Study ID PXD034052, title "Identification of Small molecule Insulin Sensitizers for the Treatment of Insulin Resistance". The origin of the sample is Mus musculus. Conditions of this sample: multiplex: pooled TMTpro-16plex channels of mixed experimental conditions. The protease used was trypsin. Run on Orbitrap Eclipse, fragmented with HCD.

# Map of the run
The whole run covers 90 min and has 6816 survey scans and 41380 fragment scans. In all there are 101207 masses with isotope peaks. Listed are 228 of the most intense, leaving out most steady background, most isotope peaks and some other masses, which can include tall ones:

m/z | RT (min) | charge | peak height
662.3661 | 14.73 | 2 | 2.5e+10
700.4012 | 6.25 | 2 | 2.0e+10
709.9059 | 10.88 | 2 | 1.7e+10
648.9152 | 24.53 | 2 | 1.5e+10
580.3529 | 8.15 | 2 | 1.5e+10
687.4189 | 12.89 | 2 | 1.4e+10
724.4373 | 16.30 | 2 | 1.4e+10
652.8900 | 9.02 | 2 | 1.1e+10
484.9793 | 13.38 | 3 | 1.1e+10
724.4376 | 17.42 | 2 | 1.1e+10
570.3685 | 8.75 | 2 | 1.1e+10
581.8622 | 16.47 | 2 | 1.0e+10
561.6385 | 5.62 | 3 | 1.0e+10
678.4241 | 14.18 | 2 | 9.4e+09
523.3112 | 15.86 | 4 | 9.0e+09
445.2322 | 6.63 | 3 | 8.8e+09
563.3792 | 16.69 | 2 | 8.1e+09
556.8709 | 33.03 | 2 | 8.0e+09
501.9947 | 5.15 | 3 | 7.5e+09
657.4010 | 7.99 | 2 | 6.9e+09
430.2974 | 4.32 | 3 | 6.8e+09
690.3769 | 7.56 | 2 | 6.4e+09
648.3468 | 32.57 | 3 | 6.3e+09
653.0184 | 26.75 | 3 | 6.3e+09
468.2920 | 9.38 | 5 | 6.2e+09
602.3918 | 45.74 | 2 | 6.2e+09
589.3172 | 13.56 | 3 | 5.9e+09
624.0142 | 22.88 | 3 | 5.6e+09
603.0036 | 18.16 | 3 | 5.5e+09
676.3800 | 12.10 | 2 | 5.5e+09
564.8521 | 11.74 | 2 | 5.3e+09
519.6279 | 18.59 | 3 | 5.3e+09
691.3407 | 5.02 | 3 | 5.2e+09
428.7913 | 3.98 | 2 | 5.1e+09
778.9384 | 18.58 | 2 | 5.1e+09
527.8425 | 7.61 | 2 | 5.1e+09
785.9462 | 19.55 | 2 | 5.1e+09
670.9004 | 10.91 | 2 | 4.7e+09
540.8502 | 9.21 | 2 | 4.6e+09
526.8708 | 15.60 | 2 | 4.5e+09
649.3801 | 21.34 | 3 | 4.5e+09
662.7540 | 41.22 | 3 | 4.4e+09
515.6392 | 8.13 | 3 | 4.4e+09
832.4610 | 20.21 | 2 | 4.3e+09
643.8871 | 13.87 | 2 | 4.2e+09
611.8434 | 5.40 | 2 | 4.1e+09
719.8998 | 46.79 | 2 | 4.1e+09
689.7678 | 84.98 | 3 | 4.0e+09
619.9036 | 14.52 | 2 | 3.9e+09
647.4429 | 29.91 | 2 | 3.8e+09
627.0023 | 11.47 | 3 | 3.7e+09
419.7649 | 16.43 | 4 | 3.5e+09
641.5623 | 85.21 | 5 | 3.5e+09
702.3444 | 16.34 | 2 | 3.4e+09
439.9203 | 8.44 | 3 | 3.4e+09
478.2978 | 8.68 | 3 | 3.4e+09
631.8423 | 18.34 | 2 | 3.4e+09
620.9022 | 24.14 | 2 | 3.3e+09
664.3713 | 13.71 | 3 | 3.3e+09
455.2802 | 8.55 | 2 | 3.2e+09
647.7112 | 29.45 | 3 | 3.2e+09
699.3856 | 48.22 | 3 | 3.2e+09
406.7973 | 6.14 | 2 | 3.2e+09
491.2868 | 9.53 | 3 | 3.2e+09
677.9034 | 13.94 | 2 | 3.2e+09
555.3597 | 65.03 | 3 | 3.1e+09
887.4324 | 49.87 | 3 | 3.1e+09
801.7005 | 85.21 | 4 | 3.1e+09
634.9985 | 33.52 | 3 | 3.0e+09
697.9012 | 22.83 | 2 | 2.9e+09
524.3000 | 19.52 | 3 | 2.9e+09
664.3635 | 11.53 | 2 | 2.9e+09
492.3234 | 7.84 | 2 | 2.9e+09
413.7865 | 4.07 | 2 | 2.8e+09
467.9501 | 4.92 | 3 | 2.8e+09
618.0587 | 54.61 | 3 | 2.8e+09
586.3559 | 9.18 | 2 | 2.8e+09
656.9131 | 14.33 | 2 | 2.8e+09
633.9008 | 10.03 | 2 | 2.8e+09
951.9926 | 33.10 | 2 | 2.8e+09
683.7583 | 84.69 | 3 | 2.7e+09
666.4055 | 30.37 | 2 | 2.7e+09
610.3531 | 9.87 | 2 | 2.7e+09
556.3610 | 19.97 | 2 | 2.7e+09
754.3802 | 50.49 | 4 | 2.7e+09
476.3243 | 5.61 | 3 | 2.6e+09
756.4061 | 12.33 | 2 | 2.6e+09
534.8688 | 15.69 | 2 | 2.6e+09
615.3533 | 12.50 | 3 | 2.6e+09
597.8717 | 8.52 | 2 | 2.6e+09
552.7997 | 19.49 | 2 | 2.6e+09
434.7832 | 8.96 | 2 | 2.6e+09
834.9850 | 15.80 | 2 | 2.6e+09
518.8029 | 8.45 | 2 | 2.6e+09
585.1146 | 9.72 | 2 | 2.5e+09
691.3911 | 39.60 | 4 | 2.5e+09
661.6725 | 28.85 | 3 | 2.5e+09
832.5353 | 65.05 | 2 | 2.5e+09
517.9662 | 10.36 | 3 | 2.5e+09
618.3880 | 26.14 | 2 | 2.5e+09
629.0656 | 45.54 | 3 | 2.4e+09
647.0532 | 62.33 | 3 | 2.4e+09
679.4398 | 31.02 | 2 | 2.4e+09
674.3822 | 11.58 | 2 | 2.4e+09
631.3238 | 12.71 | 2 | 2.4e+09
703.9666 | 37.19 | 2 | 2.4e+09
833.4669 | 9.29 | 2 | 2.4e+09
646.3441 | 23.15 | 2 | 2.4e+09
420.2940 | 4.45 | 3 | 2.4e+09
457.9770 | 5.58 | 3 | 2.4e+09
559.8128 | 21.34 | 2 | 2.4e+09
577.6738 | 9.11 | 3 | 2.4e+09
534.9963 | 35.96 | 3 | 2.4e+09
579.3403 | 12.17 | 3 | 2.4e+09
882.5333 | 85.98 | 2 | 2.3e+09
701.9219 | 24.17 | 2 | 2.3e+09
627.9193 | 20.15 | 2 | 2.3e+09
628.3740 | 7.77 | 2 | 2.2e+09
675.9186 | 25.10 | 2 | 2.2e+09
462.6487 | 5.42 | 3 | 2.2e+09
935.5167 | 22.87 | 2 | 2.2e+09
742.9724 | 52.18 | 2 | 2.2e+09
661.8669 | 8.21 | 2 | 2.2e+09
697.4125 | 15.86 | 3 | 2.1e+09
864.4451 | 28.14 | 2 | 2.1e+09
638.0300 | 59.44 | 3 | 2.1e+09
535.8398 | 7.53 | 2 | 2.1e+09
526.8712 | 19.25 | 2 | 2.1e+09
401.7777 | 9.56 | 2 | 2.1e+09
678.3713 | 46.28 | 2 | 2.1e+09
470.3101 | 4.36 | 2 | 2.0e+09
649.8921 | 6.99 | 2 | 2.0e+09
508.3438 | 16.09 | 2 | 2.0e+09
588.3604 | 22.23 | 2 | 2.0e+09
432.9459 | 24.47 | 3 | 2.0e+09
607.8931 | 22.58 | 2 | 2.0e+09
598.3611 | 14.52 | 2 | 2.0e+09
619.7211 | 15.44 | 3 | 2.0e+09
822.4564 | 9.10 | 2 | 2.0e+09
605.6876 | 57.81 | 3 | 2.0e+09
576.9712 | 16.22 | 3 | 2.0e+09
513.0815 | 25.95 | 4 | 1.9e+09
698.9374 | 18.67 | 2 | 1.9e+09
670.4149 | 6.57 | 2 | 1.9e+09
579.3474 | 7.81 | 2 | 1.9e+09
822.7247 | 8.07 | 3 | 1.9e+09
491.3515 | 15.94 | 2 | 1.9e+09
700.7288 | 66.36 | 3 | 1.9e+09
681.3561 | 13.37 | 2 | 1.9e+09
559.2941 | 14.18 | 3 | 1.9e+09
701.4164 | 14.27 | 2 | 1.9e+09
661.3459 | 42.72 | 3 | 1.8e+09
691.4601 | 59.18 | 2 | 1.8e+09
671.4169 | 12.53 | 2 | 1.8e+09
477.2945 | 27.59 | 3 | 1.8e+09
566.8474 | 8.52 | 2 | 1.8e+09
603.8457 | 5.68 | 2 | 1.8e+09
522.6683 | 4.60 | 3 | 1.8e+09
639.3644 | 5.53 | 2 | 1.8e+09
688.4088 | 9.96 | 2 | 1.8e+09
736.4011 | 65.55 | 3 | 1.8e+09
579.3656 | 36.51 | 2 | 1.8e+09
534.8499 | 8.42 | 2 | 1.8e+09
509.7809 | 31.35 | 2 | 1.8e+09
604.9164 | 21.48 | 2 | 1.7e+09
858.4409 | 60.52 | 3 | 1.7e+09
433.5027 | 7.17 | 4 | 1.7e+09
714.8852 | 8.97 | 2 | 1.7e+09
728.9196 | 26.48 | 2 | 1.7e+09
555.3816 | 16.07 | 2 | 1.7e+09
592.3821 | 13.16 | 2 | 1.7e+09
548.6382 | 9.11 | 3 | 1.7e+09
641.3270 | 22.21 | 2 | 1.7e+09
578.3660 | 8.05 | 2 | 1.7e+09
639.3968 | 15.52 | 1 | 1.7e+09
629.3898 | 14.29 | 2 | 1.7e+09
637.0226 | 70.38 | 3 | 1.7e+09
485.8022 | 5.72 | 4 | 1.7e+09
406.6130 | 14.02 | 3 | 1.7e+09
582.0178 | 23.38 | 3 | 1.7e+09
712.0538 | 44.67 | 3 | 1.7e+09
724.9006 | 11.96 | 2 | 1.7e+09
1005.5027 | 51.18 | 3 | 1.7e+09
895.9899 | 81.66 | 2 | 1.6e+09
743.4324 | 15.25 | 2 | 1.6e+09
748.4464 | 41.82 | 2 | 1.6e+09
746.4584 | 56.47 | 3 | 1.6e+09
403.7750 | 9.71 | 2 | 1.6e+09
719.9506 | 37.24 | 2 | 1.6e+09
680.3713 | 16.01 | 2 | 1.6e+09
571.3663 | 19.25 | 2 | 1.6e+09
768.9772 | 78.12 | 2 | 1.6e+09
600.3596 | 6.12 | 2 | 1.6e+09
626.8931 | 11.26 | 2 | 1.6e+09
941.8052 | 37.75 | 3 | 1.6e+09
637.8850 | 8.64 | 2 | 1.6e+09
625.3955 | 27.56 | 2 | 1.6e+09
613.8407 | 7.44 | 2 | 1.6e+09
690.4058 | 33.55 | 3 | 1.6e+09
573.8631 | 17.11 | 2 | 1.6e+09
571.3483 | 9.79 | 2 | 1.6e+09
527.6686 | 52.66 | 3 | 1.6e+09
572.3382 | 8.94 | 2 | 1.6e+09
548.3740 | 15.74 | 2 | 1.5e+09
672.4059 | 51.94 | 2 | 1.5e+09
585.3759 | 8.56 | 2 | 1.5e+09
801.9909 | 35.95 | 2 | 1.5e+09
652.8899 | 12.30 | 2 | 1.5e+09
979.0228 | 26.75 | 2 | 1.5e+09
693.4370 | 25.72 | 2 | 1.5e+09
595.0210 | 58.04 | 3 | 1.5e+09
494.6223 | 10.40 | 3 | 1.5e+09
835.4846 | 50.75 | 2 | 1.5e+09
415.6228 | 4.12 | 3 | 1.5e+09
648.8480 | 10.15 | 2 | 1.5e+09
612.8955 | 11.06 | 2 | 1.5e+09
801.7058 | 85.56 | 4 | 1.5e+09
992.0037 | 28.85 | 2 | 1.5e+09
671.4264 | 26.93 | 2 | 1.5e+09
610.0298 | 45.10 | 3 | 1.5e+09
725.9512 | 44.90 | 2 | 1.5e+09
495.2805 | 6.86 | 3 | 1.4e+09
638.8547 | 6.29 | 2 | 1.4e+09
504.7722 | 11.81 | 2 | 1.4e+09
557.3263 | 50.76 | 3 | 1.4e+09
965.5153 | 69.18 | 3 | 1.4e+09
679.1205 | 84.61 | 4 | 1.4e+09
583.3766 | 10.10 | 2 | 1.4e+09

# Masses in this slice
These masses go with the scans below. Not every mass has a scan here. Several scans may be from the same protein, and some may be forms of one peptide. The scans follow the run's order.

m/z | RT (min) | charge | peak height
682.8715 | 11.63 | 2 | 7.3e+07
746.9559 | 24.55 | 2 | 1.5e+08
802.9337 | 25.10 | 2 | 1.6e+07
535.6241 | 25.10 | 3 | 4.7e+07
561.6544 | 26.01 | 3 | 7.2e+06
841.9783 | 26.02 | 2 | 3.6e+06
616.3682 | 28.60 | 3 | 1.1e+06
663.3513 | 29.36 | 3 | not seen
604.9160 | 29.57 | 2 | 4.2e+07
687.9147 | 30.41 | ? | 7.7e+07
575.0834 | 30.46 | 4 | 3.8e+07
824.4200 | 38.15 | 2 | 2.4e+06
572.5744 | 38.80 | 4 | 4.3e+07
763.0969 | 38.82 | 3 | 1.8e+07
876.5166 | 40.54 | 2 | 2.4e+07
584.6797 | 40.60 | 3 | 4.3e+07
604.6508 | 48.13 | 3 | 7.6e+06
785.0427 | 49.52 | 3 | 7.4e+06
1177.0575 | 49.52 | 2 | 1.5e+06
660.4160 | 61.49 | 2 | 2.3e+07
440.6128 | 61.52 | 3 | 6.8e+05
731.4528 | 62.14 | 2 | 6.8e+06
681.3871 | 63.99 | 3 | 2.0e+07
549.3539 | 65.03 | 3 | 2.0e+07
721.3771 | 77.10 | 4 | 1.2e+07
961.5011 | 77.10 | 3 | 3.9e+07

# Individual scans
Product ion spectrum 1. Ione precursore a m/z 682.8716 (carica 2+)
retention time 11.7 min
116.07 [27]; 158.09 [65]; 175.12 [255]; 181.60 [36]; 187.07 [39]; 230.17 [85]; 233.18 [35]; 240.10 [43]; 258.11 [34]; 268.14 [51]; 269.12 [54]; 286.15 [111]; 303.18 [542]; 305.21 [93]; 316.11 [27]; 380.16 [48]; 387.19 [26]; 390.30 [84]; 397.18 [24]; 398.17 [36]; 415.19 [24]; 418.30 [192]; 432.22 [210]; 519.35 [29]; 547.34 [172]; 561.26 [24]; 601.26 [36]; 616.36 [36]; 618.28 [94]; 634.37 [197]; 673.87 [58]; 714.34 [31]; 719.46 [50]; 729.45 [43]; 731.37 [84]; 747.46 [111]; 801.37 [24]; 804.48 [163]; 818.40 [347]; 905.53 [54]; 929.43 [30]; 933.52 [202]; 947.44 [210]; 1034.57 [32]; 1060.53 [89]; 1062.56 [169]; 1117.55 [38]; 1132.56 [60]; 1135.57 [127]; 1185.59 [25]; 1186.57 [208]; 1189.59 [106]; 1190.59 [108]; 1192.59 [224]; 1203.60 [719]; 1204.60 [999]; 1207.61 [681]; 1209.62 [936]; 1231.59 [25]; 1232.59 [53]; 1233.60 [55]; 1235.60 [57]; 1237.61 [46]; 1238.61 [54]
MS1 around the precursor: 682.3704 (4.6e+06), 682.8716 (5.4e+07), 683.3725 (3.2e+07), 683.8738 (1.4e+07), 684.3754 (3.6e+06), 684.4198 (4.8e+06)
Proposed sequence: [TMTpro]-LESLGEEQR (confidence 0.99)
Source protein: Nucleobindin-1 (Nucb1, Q02819)
Ion assignments: 175.12 -> y1+, 303.18 -> y2+, 432.22 -> y3+, 561.26 -> y4+, 618.28 -> y5+, 731.37 -> y6+, 818.40 -> y7+, 947.44 -> y8+, 418.30 -> b1+, 547.34 -> b2+, 634.37 -> b3+, 747.46 -> b4+, 804.48 -> b5+, 933.52 -> b6+, 1062.56 -> b7+, 158.09 -> y1-NH3+, 286.15 -> y2-NH3+, 415.19 -> y3-NH3+, 601.26 -> y5-NH3+, 714.34 -> y6-NH3+, 801.37 -> y7-NH3+, 929.43 -> y8-H2O+, 616.36 -> b3-H2O+, 729.45 -> b4-H2O+, 390.30 -> a1+, 519.35 -> a2+, 719.46 -> a4+, 905.53 -> a6+, 1034.57 -> a7+, 673.87 -> prec-H2O++, 316.11 -> int. GEE, 387.19 -> int. ESLG, 305.21 -> cleaved tag

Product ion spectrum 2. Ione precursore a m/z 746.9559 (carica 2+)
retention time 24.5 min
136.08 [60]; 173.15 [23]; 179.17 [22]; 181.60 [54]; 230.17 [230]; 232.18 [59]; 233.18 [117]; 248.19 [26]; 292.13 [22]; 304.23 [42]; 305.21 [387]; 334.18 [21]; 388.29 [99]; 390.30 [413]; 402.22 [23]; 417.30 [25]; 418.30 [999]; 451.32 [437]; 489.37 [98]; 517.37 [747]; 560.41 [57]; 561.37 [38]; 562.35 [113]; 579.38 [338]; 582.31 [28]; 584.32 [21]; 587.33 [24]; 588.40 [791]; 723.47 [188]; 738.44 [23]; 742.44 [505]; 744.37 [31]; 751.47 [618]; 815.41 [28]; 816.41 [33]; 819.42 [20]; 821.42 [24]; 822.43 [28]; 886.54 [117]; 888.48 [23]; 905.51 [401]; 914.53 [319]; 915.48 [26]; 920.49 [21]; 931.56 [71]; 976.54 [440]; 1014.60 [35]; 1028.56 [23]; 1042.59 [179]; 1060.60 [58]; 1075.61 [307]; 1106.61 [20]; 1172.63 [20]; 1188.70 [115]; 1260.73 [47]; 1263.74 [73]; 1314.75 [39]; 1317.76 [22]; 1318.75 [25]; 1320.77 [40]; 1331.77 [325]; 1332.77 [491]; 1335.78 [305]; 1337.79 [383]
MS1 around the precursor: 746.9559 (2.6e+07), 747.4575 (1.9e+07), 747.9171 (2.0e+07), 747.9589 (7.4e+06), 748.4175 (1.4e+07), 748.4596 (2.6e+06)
Proposed sequence: [TMTpro]-LVAYYQK[TMTpro] (confidence 0.99)
Source protein: Small ribosomal subunit protein uS9 (Rps16, P14131)
Ion assignments: 451.32 -> y1+, 579.38 -> y2+, 742.44 -> y3+, 905.51 -> y4+, 976.54 -> y5+, 1075.61 -> y6+, 418.30 -> b1+, 517.37 -> b2+, 588.40 -> b3+, 751.47 -> b4+, 914.53 -> b5+, 1042.59 -> b6+, 561.37 -> y2-H2O+, 562.35 -> y2-NH3+, 888.48 -> y4-NH3+, 390.30 -> a1+, 489.37 -> a2+, 560.41 -> a3+, 723.47 -> a4+, 886.54 -> a5+, 1014.60 -> a6+, 738.44 -> prec-NH3++, 292.13 -> int. YQ, 334.18 -> int. VAY, 136.08 -> imm. Y, 305.21 -> cleaved tag

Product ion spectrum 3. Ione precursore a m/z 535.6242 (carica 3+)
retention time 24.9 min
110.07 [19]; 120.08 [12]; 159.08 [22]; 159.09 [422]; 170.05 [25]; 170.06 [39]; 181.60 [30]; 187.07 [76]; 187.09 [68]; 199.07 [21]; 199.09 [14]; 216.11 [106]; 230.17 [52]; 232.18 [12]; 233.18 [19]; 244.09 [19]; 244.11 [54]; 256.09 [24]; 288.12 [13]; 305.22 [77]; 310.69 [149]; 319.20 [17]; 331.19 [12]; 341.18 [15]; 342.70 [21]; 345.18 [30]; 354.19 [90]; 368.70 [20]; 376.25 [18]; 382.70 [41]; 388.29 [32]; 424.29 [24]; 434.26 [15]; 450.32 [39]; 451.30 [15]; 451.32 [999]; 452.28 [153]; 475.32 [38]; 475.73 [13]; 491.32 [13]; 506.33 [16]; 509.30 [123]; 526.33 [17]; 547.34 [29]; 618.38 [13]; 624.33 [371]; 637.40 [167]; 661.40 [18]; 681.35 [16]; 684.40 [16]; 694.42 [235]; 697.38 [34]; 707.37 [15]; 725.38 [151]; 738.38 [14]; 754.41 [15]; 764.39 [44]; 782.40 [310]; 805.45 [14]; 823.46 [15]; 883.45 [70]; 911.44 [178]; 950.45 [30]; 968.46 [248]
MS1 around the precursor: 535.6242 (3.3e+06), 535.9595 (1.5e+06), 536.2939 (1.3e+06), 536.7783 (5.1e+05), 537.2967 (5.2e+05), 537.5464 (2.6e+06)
Proposed sequence: [TMTpro]-FGDTGEGWK[TMTpro] (confidence 0.99)
Source protein: Nucleobindin-1 (Nucb1, Q02819)
Ion assignments: 451.32 -> y1+, 637.40 -> y2+, 319.20 -> y2++, 694.42 -> y3+, 823.46 -> y4+, 452.28 -> b1+, 509.30 -> b2+, 624.33 -> b3+, 725.38 -> b4+, 782.40 -> b5+, 911.44 -> b6+, 968.46 -> b7+, 310.69 -> y2-NH3++, 805.45 -> y4-H2O+, 707.37 -> b4-H2O+, 764.39 -> b5-H2O+, 950.45 -> b7-H2O+, 424.29 -> a1+, 697.38 -> a4+, 754.41 -> a5+, 883.45 -> a6+, 159.08 -> int. TG, 187.07 -> int. GE, 216.11 -> int. GW-CO, 244.09 -> int. GEG, 244.11 -> int. GW, 288.12 -> int. TGE, 120.08 -> imm. F, 159.09 -> imm. W, 305.22 -> cleaved tag

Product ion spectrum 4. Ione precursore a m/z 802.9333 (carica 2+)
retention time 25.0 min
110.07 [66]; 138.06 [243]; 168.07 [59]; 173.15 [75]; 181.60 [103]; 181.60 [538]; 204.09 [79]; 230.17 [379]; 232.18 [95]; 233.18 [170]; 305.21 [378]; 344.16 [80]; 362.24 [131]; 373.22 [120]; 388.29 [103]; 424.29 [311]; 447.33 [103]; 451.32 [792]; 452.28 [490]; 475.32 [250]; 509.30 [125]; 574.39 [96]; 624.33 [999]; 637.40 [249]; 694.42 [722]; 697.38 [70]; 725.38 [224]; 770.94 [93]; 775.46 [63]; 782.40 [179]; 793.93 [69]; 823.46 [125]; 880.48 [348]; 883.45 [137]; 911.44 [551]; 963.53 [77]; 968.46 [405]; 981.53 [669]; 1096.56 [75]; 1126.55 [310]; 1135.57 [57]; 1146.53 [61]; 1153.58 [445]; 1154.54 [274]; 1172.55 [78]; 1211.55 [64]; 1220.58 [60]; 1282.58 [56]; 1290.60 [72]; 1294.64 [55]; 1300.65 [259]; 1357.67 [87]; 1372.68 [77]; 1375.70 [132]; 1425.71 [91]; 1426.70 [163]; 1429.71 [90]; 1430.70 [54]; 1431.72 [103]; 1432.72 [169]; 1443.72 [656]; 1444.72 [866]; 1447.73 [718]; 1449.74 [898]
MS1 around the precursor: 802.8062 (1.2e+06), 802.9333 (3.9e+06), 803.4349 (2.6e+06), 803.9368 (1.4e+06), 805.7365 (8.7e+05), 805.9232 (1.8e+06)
Same neutral mass as scan 3, in a different charge state and at about the same time. Shared peaks include scan 3's b4+, b5+, b6+, b7+, y1+, y2+, y3+ and y4+.
Proposed sequence: [TMTpro]-FGDTGEGWK[TMTpro] (confidence 0.99)
Source protein: Nucleobindin-1 (Nucb1, Q02819)
Ion assignments: 451.32 -> y1+, 637.40 -> y2+, 694.42 -> y3+, 823.46 -> y4+, 880.48 -> y5+, 981.53 -> y6+, 1096.56 -> y7+, 1153.58 -> y8+, 452.28 -> b1+, 509.30 -> b2+, 624.33 -> b3+, 725.38 -> b4+, 782.40 -> b5+, 911.44 -> b6+, 968.46 -> b7+, 1154.54 -> b8+, 963.53 -> y6-H2O+, 1135.57 -> y8-H2O+, 424.29 -> a1+, 697.38 -> a4+, 883.45 -> a6+, 1126.55 -> a8+, 793.93 -> prec-H2O++, 305.21 -> cleaved tag

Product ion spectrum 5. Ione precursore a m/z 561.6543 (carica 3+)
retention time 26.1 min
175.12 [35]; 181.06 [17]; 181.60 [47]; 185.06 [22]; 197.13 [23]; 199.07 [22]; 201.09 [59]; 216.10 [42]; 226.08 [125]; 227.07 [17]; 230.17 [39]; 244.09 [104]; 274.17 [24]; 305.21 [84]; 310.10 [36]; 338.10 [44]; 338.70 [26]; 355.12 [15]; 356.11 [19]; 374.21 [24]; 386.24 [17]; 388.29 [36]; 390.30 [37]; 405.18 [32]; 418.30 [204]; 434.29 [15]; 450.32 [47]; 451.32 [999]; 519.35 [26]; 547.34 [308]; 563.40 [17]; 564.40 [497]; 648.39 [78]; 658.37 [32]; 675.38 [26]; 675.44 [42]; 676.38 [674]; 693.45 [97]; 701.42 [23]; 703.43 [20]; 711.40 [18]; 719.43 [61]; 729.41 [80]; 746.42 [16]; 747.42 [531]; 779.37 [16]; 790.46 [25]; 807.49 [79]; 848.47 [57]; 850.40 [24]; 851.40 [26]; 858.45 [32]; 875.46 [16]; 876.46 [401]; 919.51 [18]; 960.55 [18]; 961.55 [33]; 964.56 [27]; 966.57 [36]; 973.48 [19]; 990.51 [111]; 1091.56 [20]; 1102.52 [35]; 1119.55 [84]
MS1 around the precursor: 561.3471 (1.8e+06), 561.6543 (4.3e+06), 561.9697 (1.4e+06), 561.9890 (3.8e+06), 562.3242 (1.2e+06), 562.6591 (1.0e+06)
Proposed sequence: [TMTpro]-LEEAENELK[TMTpro] (confidence 0.99)
Source protein: Laminin subunit gamma-1 (Lamc1, P02468)
Ion assignments: 451.32 -> y1+, 564.40 -> y2+, 693.45 -> y3+, 807.49 -> y4+, 418.30 -> b1+, 547.34 -> b2+, 676.38 -> b3+, 747.42 -> b4+, 876.46 -> b5+, 990.51 -> b6+, 1119.55 -> b7+, 434.29 -> y1-NH3+, 675.44 -> y3-H2O+, 790.46 -> y4-NH3+, 919.51 -> y5-NH3+, 658.37 -> b3-H2O+, 729.41 -> b4-H2O+, 858.45 -> b5-H2O+, 973.48 -> b6-NH3+, 1102.52 -> b7-NH3+, 390.30 -> a1+, 519.35 -> a2+, 648.39 -> a3+, 719.43 -> a4+, 848.47 -> a5+, 1091.56 -> a7+, 201.09 -> int. EA, 216.10 -> int. EN-CO, 226.08 -> int. EN-H2O, 244.09 -> int. EN, 305.21 -> cleaved tag

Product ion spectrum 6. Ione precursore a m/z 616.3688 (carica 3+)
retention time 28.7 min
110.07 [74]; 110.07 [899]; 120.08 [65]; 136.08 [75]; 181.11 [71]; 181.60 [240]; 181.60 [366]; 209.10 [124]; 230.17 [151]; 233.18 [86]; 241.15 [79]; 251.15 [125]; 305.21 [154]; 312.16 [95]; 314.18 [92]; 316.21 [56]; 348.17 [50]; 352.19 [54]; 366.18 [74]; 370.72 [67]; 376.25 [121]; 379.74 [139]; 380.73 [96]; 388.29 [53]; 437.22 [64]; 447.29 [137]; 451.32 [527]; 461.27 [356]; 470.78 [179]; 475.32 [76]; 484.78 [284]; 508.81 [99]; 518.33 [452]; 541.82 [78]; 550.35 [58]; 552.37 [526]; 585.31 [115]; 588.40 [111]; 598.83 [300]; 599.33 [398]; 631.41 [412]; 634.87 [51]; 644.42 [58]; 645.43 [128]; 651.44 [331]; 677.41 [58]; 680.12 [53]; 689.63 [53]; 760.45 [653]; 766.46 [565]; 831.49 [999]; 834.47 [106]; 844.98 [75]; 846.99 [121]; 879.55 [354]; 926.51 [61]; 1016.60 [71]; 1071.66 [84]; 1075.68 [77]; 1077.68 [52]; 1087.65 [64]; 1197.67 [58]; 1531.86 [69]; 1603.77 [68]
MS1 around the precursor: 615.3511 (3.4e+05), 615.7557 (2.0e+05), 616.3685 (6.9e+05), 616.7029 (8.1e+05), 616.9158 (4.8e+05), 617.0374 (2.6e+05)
Proposed sequence: [TMTpro]-AAALEAHLDVTK[TMTpro] (confidence 0.99)
Source protein: Nuclear speckle splicing regulatory protein 1 (Nsrp1, Q5NCR9)
Ion assignments: 451.32 -> y1+, 552.37 -> y2+, 651.44 -> y3+, 766.46 -> y4+, 879.55 -> y5+, 1016.60 -> y6+, 508.81 -> y6++, 1087.65 -> y7+, 376.25 -> b1+, 447.29 -> b2+, 518.33 -> b3+, 631.41 -> b4+, 760.45 -> b5+, 831.49 -> b6+, 484.78 -> b7++, 598.83 -> b9++, 181.11 -> int. AH-CO, 209.10 -> int. AH, 251.15 -> int. HL, 366.18 -> int. HLD, 437.22 -> int. AHLD, 110.07 -> imm. H, 305.21 -> cleaved tag, 599.33 -> b9++ 13C

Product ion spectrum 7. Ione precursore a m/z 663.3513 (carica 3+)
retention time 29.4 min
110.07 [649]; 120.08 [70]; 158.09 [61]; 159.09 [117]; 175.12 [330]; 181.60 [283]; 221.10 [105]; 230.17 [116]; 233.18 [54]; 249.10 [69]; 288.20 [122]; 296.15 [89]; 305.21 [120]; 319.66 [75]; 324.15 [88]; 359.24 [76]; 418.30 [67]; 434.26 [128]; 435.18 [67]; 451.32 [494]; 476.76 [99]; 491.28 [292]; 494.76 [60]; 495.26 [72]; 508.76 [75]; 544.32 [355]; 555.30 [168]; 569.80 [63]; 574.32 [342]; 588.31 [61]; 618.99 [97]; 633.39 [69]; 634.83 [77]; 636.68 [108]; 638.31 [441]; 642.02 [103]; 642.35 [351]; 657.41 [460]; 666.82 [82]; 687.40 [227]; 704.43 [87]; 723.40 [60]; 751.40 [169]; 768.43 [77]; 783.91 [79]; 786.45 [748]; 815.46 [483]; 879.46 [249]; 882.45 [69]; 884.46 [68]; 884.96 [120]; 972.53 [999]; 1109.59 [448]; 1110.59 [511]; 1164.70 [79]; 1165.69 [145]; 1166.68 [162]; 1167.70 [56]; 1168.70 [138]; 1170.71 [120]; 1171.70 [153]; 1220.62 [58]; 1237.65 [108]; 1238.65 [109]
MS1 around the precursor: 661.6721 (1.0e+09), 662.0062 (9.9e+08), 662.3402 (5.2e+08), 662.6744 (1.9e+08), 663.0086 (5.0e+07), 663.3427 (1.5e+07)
Proposed sequence: [TMTpro]-EGM[Oxidation]LQHWELGQALR (confidence 0.99)
Source protein: Lysosomal acid phosphatase (Acp2, P24638)
Ion assignments: 175.12 -> y1+, 288.20 -> y2+, 359.24 -> y3+, 544.32 -> y5+, 657.41 -> y6+, 786.45 -> y7+, 972.53 -> y8+, 1109.59 -> y9+, 555.30 -> y9++, 1237.65 -> y10+, 434.26 -> b1+, 491.28 -> b2+, 638.31 -> b3+, 751.40 -> b4+, 879.46 -> b5+, 508.76 -> b6++, 158.09 -> y1-NH3+, 768.43 -> y7-H2O+, 1220.62 -> y10-NH3+, 574.32 -> b3-CH4SO+, 687.40 -> b4-CH4SO+, 815.46 -> b5-CH4SO+, 723.40 -> a4+, 642.02 -> prec-CH4SO+++, 296.15 -> int. HW-CO, 324.15 -> int. HW, 110.07 -> imm. H, 159.09 -> imm. W, 305.21 -> cleaved tag, 1110.59 -> y9+ 13C, 1238.65 -> y10+ 13C

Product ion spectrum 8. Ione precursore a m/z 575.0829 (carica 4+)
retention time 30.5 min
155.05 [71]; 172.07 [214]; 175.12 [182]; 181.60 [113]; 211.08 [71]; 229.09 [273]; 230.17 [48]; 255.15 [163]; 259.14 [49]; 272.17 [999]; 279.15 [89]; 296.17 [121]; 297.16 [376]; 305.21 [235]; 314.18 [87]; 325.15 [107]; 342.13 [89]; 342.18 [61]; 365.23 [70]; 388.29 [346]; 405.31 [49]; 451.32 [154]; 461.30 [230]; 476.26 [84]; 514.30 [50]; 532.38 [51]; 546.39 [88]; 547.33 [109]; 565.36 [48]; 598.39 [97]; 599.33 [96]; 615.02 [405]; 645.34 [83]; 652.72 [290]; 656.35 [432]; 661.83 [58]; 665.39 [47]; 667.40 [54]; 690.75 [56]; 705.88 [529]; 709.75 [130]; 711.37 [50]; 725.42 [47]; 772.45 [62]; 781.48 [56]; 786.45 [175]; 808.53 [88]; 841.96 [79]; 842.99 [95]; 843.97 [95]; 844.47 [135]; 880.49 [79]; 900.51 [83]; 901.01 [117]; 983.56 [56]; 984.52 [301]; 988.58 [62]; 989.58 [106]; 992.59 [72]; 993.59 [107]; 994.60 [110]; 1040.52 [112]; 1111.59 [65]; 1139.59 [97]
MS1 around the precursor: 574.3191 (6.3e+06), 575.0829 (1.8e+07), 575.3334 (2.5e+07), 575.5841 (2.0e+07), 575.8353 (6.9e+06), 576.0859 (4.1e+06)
Proposed sequence: GNGLIK[TMTpro]VNGRPLEMIEPR (confidence 0.99)
Source protein: Small ribosomal subunit protein uS9 (Rps16, P14131)
Ion assignments: 175.12 -> y1+, 272.17 -> y2+, 514.30 -> y4+, 645.34 -> y5+, 984.52 -> y8+, 599.33 -> y10++, 656.35 -> y11++, 705.88 -> y12++, 615.02 -> y13+++, 652.72 -> y14+++, 172.07 -> b2+, 229.09 -> b3+, 342.18 -> b4+, 255.15 -> y2-NH3+, 155.05 -> b2-NH3+, 211.08 -> b3-H2O+, 325.15 -> b4-NH3+, 314.18 -> a4+, 532.38 -> int. K[TMTpro]V, 546.39 -> int. IK[TMTpro], 305.21 -> cleaved tag

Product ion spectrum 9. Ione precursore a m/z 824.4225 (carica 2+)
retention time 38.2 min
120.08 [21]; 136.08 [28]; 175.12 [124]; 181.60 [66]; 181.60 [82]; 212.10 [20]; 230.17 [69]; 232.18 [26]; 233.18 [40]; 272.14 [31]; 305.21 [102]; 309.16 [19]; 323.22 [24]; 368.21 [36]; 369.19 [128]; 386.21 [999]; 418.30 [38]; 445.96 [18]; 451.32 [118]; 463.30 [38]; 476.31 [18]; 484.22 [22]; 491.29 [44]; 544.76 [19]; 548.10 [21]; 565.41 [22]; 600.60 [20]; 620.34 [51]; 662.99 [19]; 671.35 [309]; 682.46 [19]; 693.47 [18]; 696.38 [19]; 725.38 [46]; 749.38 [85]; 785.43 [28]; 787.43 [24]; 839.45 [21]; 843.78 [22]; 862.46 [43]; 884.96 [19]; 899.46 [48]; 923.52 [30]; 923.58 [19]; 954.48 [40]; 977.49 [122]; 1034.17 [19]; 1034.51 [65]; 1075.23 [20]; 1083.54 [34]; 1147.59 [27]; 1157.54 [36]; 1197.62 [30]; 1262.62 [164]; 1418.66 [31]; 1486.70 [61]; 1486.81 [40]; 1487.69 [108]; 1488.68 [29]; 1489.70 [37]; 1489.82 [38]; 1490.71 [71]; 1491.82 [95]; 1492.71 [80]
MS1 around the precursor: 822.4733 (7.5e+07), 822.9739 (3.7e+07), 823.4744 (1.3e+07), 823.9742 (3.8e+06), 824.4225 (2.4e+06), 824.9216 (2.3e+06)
Proposed sequence: [TMTpro]-WEELDGLDPNR (confidence 0.99)
Source protein: Nucleobindin-1 (Nucb1, Q02819)
Ion assignments: 175.12 -> y1+, 386.21 -> y3+, 671.35 -> y6+, 899.46 -> y8+, 1157.54 -> y10+, 491.29 -> b1+, 620.34 -> b2+, 749.38 -> b3+, 862.46 -> b4+, 977.49 -> b5+, 1034.51 -> b6+, 1147.59 -> b7+, 1262.62 -> b8+, 272.14 -> y2-NH3+, 368.21 -> y3-H2O+, 369.19 -> y3-NH3+, 484.22 -> y4-NH3+, 463.30 -> a1+, 212.10 -> int. PN, 305.21 -> cleaved tag

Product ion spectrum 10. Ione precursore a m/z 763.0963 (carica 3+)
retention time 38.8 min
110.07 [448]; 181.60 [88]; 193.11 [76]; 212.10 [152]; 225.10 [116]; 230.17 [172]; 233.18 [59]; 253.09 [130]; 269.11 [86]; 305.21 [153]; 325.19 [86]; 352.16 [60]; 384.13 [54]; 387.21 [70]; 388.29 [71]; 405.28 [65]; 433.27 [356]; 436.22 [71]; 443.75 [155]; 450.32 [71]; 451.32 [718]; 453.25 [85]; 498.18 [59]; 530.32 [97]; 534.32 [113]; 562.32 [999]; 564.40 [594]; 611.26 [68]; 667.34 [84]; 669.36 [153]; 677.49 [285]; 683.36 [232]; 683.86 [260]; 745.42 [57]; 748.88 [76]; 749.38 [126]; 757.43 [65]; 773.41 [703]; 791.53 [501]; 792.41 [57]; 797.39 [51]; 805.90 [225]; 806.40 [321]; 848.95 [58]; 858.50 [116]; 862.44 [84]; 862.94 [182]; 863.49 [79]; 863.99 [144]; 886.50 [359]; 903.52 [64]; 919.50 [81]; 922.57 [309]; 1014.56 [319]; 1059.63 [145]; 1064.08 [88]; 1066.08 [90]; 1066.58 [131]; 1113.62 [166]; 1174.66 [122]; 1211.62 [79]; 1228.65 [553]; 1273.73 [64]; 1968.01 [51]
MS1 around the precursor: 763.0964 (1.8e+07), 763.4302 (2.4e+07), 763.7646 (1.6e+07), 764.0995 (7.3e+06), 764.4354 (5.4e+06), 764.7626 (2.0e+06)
Proposed sequence: [TMTpro]-QEPNLQVDHMNLLK[TMTpro] (confidence 0.99)
Source protein: Nucleobindin-1 (Nucb1, Q02819)
Ion assignments: 451.32 -> y1+, 564.40 -> y2+, 677.49 -> y3+, 791.53 -> y4+, 922.57 -> y5+, 1059.63 -> y6+, 530.32 -> y6++, 1174.66 -> y7+, 1273.73 -> y8+, 863.49 -> y12++, 433.27 -> b1+, 562.32 -> b2+, 773.41 -> b4+, 886.50 -> b5+, 1014.56 -> b6+, 1113.62 -> b7+, 1228.65 -> b8+, 683.36 -> b9++, 748.88 -> b10++, 805.90 -> b11++, 862.44 -> b12++, 919.50 -> y13-NH3++, 1211.62 -> b8-NH3+, 797.39 -> b11-NH3++, 405.28 -> a1+, 534.32 -> a2+, 745.42 -> a4+, 858.50 -> a5+, 757.43 -> prec-NH3+++, 212.10 -> int. PN, 225.10 -> int. DH-CO, 253.09 -> int. DH, 269.11 -> int. HM, 325.19 -> int. PNL, 352.16 -> int. VDH, 384.13 -> int. DHM, 453.25 -> int. PNLQ, 498.18 -> int. DHMN, 667.34 -> int. PNLQVD, 110.07 -> imm. H, 305.21 -> cleaved tag, 683.86 -> b9++ 13C, 749.38 -> b10++ 13C, 806.40 -> b11++ 13C, 863.99 -> y12++ 13C

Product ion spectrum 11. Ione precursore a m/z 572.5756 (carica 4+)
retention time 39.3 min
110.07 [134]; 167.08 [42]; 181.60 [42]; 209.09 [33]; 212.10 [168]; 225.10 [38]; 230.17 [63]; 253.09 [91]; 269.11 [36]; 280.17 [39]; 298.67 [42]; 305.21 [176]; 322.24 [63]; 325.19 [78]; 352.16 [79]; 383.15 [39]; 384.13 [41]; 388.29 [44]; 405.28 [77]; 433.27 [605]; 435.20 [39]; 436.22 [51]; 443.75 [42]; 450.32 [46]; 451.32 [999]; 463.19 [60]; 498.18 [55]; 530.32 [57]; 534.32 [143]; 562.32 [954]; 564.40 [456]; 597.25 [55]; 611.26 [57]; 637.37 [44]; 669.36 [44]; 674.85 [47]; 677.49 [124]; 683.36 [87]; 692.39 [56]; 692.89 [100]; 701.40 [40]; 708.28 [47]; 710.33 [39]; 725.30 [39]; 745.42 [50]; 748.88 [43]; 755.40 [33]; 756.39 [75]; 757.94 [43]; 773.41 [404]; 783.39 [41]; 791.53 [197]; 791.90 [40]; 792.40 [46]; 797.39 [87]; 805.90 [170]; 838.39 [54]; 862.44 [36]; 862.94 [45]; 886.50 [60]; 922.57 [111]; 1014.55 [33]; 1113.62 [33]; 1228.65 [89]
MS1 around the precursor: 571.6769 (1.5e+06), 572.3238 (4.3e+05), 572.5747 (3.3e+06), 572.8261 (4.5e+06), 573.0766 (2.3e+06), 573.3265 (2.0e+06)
Same neutral mass as scan 10, at another charge and at about the same time. Shared peaks include scan 10's b11++, b12++, y1+, y2+, y3+, y4+, y5+ and y6++.
Proposed sequence: [TMTpro]-QEPNLQVDHMNLLK[TMTpro] (confidence 0.99)
Source protein: Nucleobindin-1 (Nucb1, Q02819)
Ion assignments: 451.32 -> y1+, 564.40 -> y2+, 677.49 -> y3+, 791.53 -> y4+, 922.57 -> y5+, 530.32 -> y6++, 637.37 -> y8++, 701.40 -> y9++, 757.94 -> y10++, 433.27 -> b1+, 562.32 -> b2+, 773.41 -> b4+, 886.50 -> b5+, 1014.55 -> b6+, 1113.62 -> b7+, 1228.65 -> b8+, 683.36 -> b9++, 748.88 -> b10++, 805.90 -> b11++, 862.44 -> b12++, 692.39 -> y9-H2O++, 692.89 -> y9-NH3++, 755.40 -> b4-H2O+, 756.39 -> b4-NH3+, 674.85 -> b9-NH3++, 797.39 -> b11-NH3++, 405.28 -> a1+, 534.32 -> a2+, 745.42 -> a4+, 212.10 -> int. PN, 225.10 -> int. DH-CO, 253.09 -> int. DH, 269.11 -> int. HM, 325.19 -> int. PNL, 352.16 -> int. VDH, 383.15 -> int. HMN, 384.13 -> int. DHM, 498.18 -> int. DHMN, 110.07 -> imm. H, 305.21 -> cleaved tag, 862.94 -> b12++ 13C

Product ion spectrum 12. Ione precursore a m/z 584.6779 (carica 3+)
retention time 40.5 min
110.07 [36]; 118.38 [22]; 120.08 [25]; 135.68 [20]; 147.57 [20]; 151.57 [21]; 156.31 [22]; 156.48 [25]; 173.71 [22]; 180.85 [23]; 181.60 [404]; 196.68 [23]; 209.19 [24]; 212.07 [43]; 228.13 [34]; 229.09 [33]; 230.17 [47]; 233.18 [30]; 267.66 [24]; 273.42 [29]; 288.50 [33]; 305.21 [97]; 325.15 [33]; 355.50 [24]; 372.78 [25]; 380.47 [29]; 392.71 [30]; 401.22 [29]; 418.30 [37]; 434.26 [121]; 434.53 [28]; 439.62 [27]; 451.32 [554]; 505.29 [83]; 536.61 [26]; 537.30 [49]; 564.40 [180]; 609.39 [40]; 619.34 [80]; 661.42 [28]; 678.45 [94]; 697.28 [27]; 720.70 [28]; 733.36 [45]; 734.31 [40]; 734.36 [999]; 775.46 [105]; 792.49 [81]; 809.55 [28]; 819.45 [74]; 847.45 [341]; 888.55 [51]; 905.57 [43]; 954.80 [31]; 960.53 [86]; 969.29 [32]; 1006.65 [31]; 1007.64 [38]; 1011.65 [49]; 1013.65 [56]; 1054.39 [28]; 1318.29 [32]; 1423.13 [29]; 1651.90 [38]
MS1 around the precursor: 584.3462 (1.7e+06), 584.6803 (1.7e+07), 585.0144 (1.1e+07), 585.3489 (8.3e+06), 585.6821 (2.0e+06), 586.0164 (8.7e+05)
Proposed sequence: [TMTpro]-EANDILNNLK[TMTpro] (confidence 0.99)
Source protein: Laminin subunit gamma-1 (Lamc1, P02468)
Ion assignments: 451.32 -> y1+, 564.40 -> y2+, 678.45 -> y3+, 792.49 -> y4+, 905.57 -> y5+, 434.26 -> b1+, 505.29 -> b2+, 619.34 -> b3+, 734.36 -> b4+, 847.45 -> b5+, 960.53 -> b6+, 661.42 -> y3-NH3+, 775.46 -> y4-NH3+, 888.55 -> y5-NH3+, 819.45 -> a5+, 228.13 -> int. LN, 229.09 -> int. NN, 305.21 -> cleaved tag

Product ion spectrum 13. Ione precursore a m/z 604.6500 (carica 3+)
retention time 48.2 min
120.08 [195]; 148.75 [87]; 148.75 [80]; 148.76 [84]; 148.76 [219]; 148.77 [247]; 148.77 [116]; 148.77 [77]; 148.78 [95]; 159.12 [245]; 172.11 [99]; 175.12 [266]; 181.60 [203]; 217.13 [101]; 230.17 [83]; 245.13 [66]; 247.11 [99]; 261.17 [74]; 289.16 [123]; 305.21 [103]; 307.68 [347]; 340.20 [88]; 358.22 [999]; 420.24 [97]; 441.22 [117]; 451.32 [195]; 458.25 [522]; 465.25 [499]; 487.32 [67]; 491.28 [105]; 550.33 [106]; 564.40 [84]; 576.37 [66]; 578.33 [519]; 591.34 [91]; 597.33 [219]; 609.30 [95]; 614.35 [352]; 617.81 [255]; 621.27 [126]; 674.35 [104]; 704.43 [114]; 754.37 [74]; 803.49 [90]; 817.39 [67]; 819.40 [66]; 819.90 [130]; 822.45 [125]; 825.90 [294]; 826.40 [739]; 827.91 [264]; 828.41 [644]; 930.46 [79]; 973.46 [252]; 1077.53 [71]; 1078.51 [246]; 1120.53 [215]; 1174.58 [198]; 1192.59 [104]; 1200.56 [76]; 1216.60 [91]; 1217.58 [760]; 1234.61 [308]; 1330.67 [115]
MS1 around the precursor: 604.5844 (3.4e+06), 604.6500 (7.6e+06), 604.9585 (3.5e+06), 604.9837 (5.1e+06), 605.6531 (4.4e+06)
Proposed sequence: [TMTpro]-C[Carbamidomethyl]LPFFNDRPWR (confidence 0.99)
Source protein: Laminin subunit gamma-1 (Lamc1, P02468)
Ion assignments: 175.12 -> y1+, 458.25 -> y3+, 614.35 -> y4+, 307.68 -> y4++, 1234.61 -> y9+, 617.81 -> y9++, 674.35 -> y10++, 465.25 -> b1+, 578.33 -> b2+, 822.45 -> b4+, 441.22 -> y3-NH3+, 597.33 -> y4-NH3+, 826.40 -> y6-NH3+, 973.46 -> y7-NH3+, 1120.53 -> y8-NH3+, 1216.60 -> y9-H2O+, 1217.58 -> y9-NH3+, 609.30 -> y9-NH3++, 1330.67 -> y10-NH3+, 550.33 -> a2+, 217.13 -> int. PF-CO, 245.13 -> int. PF, 621.27 -> int. PFFND, 120.08 -> imm. F, 305.21 -> cleaved tag

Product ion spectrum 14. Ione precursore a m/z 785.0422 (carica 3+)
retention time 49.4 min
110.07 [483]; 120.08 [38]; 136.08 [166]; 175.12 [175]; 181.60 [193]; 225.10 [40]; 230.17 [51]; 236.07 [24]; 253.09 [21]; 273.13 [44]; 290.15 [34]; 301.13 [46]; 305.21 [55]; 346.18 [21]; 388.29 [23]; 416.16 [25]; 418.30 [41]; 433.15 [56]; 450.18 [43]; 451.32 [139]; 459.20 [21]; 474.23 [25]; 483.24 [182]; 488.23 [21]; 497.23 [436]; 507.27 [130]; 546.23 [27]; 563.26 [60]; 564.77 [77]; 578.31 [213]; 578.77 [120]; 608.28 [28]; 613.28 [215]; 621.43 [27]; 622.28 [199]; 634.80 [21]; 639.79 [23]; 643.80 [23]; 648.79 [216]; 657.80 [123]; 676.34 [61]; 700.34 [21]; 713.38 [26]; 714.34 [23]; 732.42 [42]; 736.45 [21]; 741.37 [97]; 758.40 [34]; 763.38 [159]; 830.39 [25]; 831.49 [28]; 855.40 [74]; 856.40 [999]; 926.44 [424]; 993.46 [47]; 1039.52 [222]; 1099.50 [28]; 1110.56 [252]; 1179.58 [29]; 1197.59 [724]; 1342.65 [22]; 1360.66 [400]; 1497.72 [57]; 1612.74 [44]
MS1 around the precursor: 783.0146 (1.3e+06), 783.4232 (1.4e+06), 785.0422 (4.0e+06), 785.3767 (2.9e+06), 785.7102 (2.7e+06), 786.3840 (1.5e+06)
Proposed sequence: [TMTpro]-SDAYDHYSAIYSLLC[Carbamidomethyl]DR (confidence 0.99)
Source protein: Serine/threonine-protein kinase SIK3 (Sik3, Q6P4S6)
Ion assignments: 175.12 -> y1+, 290.15 -> y2+, 450.18 -> y3+, 563.26 -> y4+, 676.34 -> y5+, 763.38 -> y6+, 926.44 -> y7+, 1039.52 -> y8+, 1110.56 -> y9+, 1197.59 -> y10+, 1360.66 -> y11+, 1497.72 -> y12+, 1612.74 -> y13+, 507.27 -> b2+, 578.31 -> b3+, 741.37 -> b4+, 856.40 -> b5+, 993.46 -> b6+, 497.23 -> b6++, 578.77 -> b7++, 622.28 -> b8++, 657.80 -> b9++, 714.34 -> b10++, 433.15 -> y3-NH3+, 546.23 -> y4-NH3+, 1179.58 -> y10-H2O+, 1342.65 -> y11-H2O+, 488.23 -> b6-H2O++, 613.28 -> b8-H2O++, 648.79 -> b9-H2O++, 830.39 -> b12-H2O++, 713.38 -> a4+, 225.10 -> int. DH-CO, 253.09 -> int. DH, 273.13 -> int. HY-CO, 301.13 -> int. HY, 416.16 -> int. YDH, 459.20 -> int. HYSA, 110.07 -> imm. H, 136.08 -> imm. Y, 305.21 -> cleaved tag

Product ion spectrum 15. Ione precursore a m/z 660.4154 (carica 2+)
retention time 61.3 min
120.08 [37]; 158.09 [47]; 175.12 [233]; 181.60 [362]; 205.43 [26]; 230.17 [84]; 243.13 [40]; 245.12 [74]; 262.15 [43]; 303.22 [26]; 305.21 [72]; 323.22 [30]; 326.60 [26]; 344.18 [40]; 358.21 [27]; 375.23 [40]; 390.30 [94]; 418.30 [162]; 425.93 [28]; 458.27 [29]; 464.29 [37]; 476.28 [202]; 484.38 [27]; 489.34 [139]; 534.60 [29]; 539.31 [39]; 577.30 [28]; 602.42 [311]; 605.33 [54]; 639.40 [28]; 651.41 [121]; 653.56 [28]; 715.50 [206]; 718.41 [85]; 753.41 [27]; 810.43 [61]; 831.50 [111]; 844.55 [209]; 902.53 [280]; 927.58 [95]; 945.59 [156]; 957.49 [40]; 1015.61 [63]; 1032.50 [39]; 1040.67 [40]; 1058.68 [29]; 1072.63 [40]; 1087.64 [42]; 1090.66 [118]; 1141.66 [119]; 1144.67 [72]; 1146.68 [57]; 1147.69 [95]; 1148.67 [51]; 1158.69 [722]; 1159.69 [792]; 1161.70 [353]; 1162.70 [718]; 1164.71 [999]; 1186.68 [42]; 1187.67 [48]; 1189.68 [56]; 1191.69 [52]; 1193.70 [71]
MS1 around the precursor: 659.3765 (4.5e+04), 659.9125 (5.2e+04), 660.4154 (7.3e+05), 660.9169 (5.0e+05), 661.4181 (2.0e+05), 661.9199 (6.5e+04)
Proposed sequence: [TMTpro]-LALLETLSR (confidence 0.99)
Source protein: Solute carrier family 12 member 9 (Slc12a9, Q99MR3)
Ion assignments: 175.12 -> y1+, 262.15 -> y2+, 375.23 -> y3+, 476.28 -> y4+, 605.33 -> y5+, 718.41 -> y6+, 831.50 -> y7+, 902.53 -> y8+, 418.30 -> b1+, 489.34 -> b2+, 602.42 -> b3+, 715.50 -> b4+, 844.55 -> b5+, 945.59 -> b6+, 1058.68 -> b7+, 158.09 -> y1-NH3+, 245.12 -> y2-NH3+, 358.21 -> y3-NH3+, 458.27 -> y4-H2O+, 927.58 -> b6-H2O+, 1040.67 -> b7-H2O+, 390.30 -> a1+, 651.41 -> prec-H2O++, 344.18 -> int. LET, 305.21 -> cleaved tag

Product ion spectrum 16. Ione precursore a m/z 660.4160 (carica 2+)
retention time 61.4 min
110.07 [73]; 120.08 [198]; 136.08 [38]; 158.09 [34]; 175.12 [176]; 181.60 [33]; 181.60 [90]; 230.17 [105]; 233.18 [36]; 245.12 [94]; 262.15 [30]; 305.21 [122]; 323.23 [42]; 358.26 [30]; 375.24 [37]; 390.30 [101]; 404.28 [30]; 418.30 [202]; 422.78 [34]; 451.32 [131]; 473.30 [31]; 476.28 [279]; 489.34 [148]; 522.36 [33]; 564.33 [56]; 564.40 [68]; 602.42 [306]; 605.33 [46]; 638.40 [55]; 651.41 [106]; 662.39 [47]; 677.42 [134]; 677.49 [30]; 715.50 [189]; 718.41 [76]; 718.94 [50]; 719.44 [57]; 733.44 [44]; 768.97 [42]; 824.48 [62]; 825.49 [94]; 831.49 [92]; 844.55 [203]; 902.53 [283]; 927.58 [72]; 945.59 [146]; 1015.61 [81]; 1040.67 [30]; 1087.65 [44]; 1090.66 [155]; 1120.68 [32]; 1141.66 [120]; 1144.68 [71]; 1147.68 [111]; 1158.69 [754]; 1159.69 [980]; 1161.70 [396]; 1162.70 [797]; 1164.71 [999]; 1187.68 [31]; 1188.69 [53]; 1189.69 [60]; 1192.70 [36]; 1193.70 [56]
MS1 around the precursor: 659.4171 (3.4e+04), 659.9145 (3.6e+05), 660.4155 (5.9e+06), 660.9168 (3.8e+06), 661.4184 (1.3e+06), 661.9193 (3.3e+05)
Same precursor as scan 15 and at about the same time. Shared peaks include that scan's y1+, y2+, y3+, y4+, y5+, y6+, y7+ and y8+.
Proposed sequence: [TMTpro]-LALLETLSR (confidence 0.99)
Source protein: Solute carrier family 12 member 9 (Slc12a9, Q99MR3)
Ion assignments: 175.12 -> y1+, 262.15 -> y2+, 375.24 -> y3+, 476.28 -> y4+, 605.33 -> y5+, 718.41 -> y6+, 831.49 -> y7+, 902.53 -> y8+, 418.30 -> b1+, 489.34 -> b2+, 602.42 -> b3+, 715.50 -> b4+, 844.55 -> b5+, 945.59 -> b6+, 158.09 -> y1-NH3+, 245.12 -> y2-NH3+, 927.58 -> b6-H2O+, 1040.67 -> b7-H2O+, 390.30 -> a1+, 651.41 -> prec-H2O++, 305.21 -> cleaved tag

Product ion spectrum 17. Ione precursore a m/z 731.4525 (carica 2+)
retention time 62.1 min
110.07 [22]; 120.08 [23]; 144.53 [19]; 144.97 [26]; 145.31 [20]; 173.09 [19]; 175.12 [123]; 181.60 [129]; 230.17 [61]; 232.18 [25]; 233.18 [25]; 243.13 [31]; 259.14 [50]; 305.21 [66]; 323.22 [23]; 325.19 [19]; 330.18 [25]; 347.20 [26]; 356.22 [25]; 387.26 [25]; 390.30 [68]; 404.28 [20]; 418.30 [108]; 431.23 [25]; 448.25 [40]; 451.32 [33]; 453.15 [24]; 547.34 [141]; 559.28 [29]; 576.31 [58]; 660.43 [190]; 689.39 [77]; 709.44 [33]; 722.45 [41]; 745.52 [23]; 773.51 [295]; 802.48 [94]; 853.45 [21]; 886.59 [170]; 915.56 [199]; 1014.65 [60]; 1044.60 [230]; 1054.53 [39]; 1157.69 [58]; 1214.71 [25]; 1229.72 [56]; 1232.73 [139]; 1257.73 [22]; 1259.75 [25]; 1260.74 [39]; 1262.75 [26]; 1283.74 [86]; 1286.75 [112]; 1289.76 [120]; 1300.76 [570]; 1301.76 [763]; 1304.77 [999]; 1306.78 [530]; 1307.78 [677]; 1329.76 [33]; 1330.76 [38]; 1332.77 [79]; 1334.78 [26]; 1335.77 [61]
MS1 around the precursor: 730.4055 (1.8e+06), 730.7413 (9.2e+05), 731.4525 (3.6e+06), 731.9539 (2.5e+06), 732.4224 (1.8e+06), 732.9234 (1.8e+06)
Proposed sequence: [TMTpro]-LELLIQTATR (confidence 0.99)
Source protein: Nucleobindin-1 (Nucb1, Q02819)
Ion assignments: 175.12 -> y1+, 347.20 -> y3+, 448.25 -> y4+, 576.31 -> y5+, 689.39 -> y6+, 802.48 -> y7+, 915.56 -> y8+, 1044.60 -> y9+, 418.30 -> b1+, 547.34 -> b2+, 660.43 -> b3+, 773.51 -> b4+, 886.59 -> b5+, 1014.65 -> b6+, 259.14 -> y2-NH3+, 330.18 -> y3-NH3+, 431.23 -> y4-NH3+, 559.28 -> y5-NH3+, 390.30 -> a1+, 745.52 -> a4+, 722.45 -> prec-H2O++, 356.22 -> int. ELL, 305.21 -> cleaved tag

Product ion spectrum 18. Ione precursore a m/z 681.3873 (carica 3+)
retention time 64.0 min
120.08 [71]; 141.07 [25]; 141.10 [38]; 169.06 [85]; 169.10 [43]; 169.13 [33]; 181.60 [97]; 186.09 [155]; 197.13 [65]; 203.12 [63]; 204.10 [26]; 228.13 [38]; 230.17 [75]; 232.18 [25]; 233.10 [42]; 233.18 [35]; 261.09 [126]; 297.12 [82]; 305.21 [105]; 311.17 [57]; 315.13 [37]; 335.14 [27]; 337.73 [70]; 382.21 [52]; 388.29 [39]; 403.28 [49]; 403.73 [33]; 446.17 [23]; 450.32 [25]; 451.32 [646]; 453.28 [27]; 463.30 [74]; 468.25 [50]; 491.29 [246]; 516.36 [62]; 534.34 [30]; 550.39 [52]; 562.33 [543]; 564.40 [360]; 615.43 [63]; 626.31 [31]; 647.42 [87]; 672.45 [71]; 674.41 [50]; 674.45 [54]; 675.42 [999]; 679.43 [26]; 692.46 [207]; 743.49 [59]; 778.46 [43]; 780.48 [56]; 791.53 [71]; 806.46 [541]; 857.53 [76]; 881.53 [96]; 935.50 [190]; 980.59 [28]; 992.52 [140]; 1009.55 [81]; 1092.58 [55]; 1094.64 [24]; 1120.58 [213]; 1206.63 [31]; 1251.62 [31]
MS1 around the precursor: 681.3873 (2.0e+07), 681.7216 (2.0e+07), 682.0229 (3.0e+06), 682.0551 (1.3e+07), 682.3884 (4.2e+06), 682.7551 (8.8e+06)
Proposed sequence: [TMTpro]-WALMEGQMVQLK[TMTpro] (confidence 0.99)
Source protein: Protein FAM234B (Fam234b, Q8BYI8)
Ion assignments: 451.32 -> y1+, 564.40 -> y2+, 692.46 -> y3+, 791.53 -> y4+, 491.29 -> b1+, 562.33 -> b2+, 675.42 -> b3+, 806.46 -> b4+, 935.50 -> b5+, 992.52 -> b6+, 1120.58 -> b7+, 1251.62 -> b8+, 674.45 -> y3-H2O+, 463.30 -> a1+, 534.34 -> a2+, 647.42 -> a3+, 778.46 -> a4+, 1092.58 -> a7+, 186.09 -> int. GQ, 228.13 -> int. VQ, 233.10 -> int. ME-CO, 261.09 -> int. ME, 297.12 -> int. EGQ-H2O, 315.13 -> int. EGQ, 446.17 -> int. MEGQ, 305.21 -> cleaved tag

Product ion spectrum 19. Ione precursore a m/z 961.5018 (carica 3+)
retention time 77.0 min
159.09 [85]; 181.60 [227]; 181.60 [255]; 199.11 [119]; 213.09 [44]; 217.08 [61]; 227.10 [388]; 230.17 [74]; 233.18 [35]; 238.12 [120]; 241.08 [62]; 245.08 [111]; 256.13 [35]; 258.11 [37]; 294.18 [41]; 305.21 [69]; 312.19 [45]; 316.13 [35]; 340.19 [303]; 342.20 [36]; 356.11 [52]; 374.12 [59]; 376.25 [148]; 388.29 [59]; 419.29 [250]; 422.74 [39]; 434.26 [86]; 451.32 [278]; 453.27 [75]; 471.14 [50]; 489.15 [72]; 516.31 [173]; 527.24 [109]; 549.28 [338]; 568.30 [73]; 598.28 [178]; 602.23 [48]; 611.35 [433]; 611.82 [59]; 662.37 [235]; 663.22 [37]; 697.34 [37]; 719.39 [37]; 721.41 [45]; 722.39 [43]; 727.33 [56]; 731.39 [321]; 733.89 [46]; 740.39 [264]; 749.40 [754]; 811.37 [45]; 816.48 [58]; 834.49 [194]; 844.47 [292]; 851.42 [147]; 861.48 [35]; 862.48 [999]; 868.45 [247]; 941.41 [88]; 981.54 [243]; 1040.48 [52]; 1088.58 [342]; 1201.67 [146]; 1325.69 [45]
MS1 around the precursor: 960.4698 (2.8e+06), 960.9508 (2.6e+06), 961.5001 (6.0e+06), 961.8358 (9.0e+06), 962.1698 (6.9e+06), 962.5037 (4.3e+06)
Proposed sequence: [TMTpro]-EDLSLPELLDEEDVLQEC[Carbamidomethyl]K[TMTpro] (confidence 0.99)
Source protein: Serine/threonine-protein phosphatase 6 regulatory subunit 1 (Ppp6r1, Q7TSI3)
Ion assignments: 451.32 -> y1+, 611.35 -> y2+, 740.39 -> y3+, 868.45 -> y4+, 981.54 -> y5+, 434.26 -> b1+, 549.28 -> b2+, 662.37 -> b3+, 749.40 -> b4+, 862.48 -> b5+, 1088.58 -> b7+, 1201.67 -> b8+, 722.39 -> y3-H2O+, 851.42 -> y4-NH3+, 731.39 -> b4-H2O+, 844.47 -> b5-H2O+, 721.41 -> a4+, 834.49 -> a5+, 199.11 -> int. PE-CO, 217.08 -> int. DE-CO, 227.10 -> int. PE, 245.08 -> int. DE, 258.11 -> int. QE, 340.19 -> int. LPE, 342.20 -> int. LLD, 356.11 -> int. DEE-H2O, 374.12 -> int. DEE, 453.27 -> int. LPEL, 489.15 -> int. DEED, 568.30 -> int. PELLD, 697.34 -> int. PELLDE, 305.21 -> cleaved tag

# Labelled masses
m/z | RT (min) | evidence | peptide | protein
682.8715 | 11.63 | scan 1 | [TMTpro]-LESLGEEQR | Nucb1
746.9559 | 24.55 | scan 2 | [TMTpro]-LVAYYQK[TMTpro] | Rps16
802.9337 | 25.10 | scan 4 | [TMTpro]-FGDTGEGWK[TMTpro] | Nucb1
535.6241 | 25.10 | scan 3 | [TMTpro]-FGDTGEGWK[TMTpro] | Nucb1
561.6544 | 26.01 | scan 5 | [TMTpro]-LEEAENELK[TMTpro] | Lamc1
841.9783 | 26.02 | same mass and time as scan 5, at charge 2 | [TMTpro]-LEEAENELK[TMTpro] | Lamc1
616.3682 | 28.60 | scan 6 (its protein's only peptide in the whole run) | [TMTpro]-AAALEAHLDVTK[TMTpro] | Nsrp1 (rests on one peptide)
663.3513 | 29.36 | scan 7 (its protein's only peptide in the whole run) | [TMTpro]-EGM[Oxidation]LQHWELGQALR | Acp2 (rests on one peptide)
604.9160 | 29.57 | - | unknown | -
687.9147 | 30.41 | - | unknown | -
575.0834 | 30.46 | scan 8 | GNGLIK[TMTpro]VNGRPLEMIEPR | Rps16
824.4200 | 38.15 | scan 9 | [TMTpro]-WEELDGLDPNR | Nucb1
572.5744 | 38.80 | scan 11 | [TMTpro]-QEPNLQVDHMNLLK[TMTpro] | Nucb1
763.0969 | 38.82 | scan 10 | [TMTpro]-QEPNLQVDHMNLLK[TMTpro] | Nucb1
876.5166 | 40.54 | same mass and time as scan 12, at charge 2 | [TMTpro]-EANDILNNLK[TMTpro] | Lamc1
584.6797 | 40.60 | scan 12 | [TMTpro]-EANDILNNLK[TMTpro] | Lamc1
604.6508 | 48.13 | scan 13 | [TMTpro]-C[Carbamidomethyl]LPFFNDRPWR | Lamc1
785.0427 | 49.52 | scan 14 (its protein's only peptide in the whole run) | [TMTpro]-SDAYDHYSAIYSLLC[Carbamidomethyl]DR | Sik3 (rests on one peptide)
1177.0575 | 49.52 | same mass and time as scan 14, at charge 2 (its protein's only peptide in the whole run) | [TMTpro]-SDAYDHYSAIYSLLC[Carbamidomethyl]DR | Sik3 (rests on one peptide)
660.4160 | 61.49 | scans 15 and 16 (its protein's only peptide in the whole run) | [TMTpro]-LALLETLSR | Slc12a9 (rests on one peptide)
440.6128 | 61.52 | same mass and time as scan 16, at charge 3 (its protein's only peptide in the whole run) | [TMTpro]-LALLETLSR | Slc12a9 (rests on one peptide)
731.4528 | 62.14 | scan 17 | [TMTpro]-LELLIQTATR | Nucb1
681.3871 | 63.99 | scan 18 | [TMTpro]-WALMEGQMVQLK[TMTpro] | Fam234b
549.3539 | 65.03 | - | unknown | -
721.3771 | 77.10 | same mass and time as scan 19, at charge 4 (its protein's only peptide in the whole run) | [TMTpro]-EDLSLPELLDEEDVLQEC[Carbamidomethyl]K[TMTpro] | Ppp6r1 (rests on one peptide)
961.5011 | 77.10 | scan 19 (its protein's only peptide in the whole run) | [TMTpro]-EDLSLPELLDEEDVLQEC[Carbamidomethyl]K[TMTpro] | Ppp6r1 (rests on one peptide)

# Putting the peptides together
- Scans 1, 3, 4, 9, 10, 11 and 17: 5 peptides of Nucleobindin-1 (Nucb1, Q02819). These scans cover residues 122-135, 153-162, 190-198, 231-241 and 325-333 of its 459 residues.
- Scans 2 and 8: 2 peptides of Small ribosomal subunit protein uS9 (Rps16, P14131). These scans cover residues 28-45 and 92-98 of its 146 residues.
- Scans 5, 12 and 13: 3 peptides of Laminin subunit gamma-1 (Lamc1, P02468). These scans cover residues 317-327, 1360-1369 and 1466-1474 of its 1607 residues.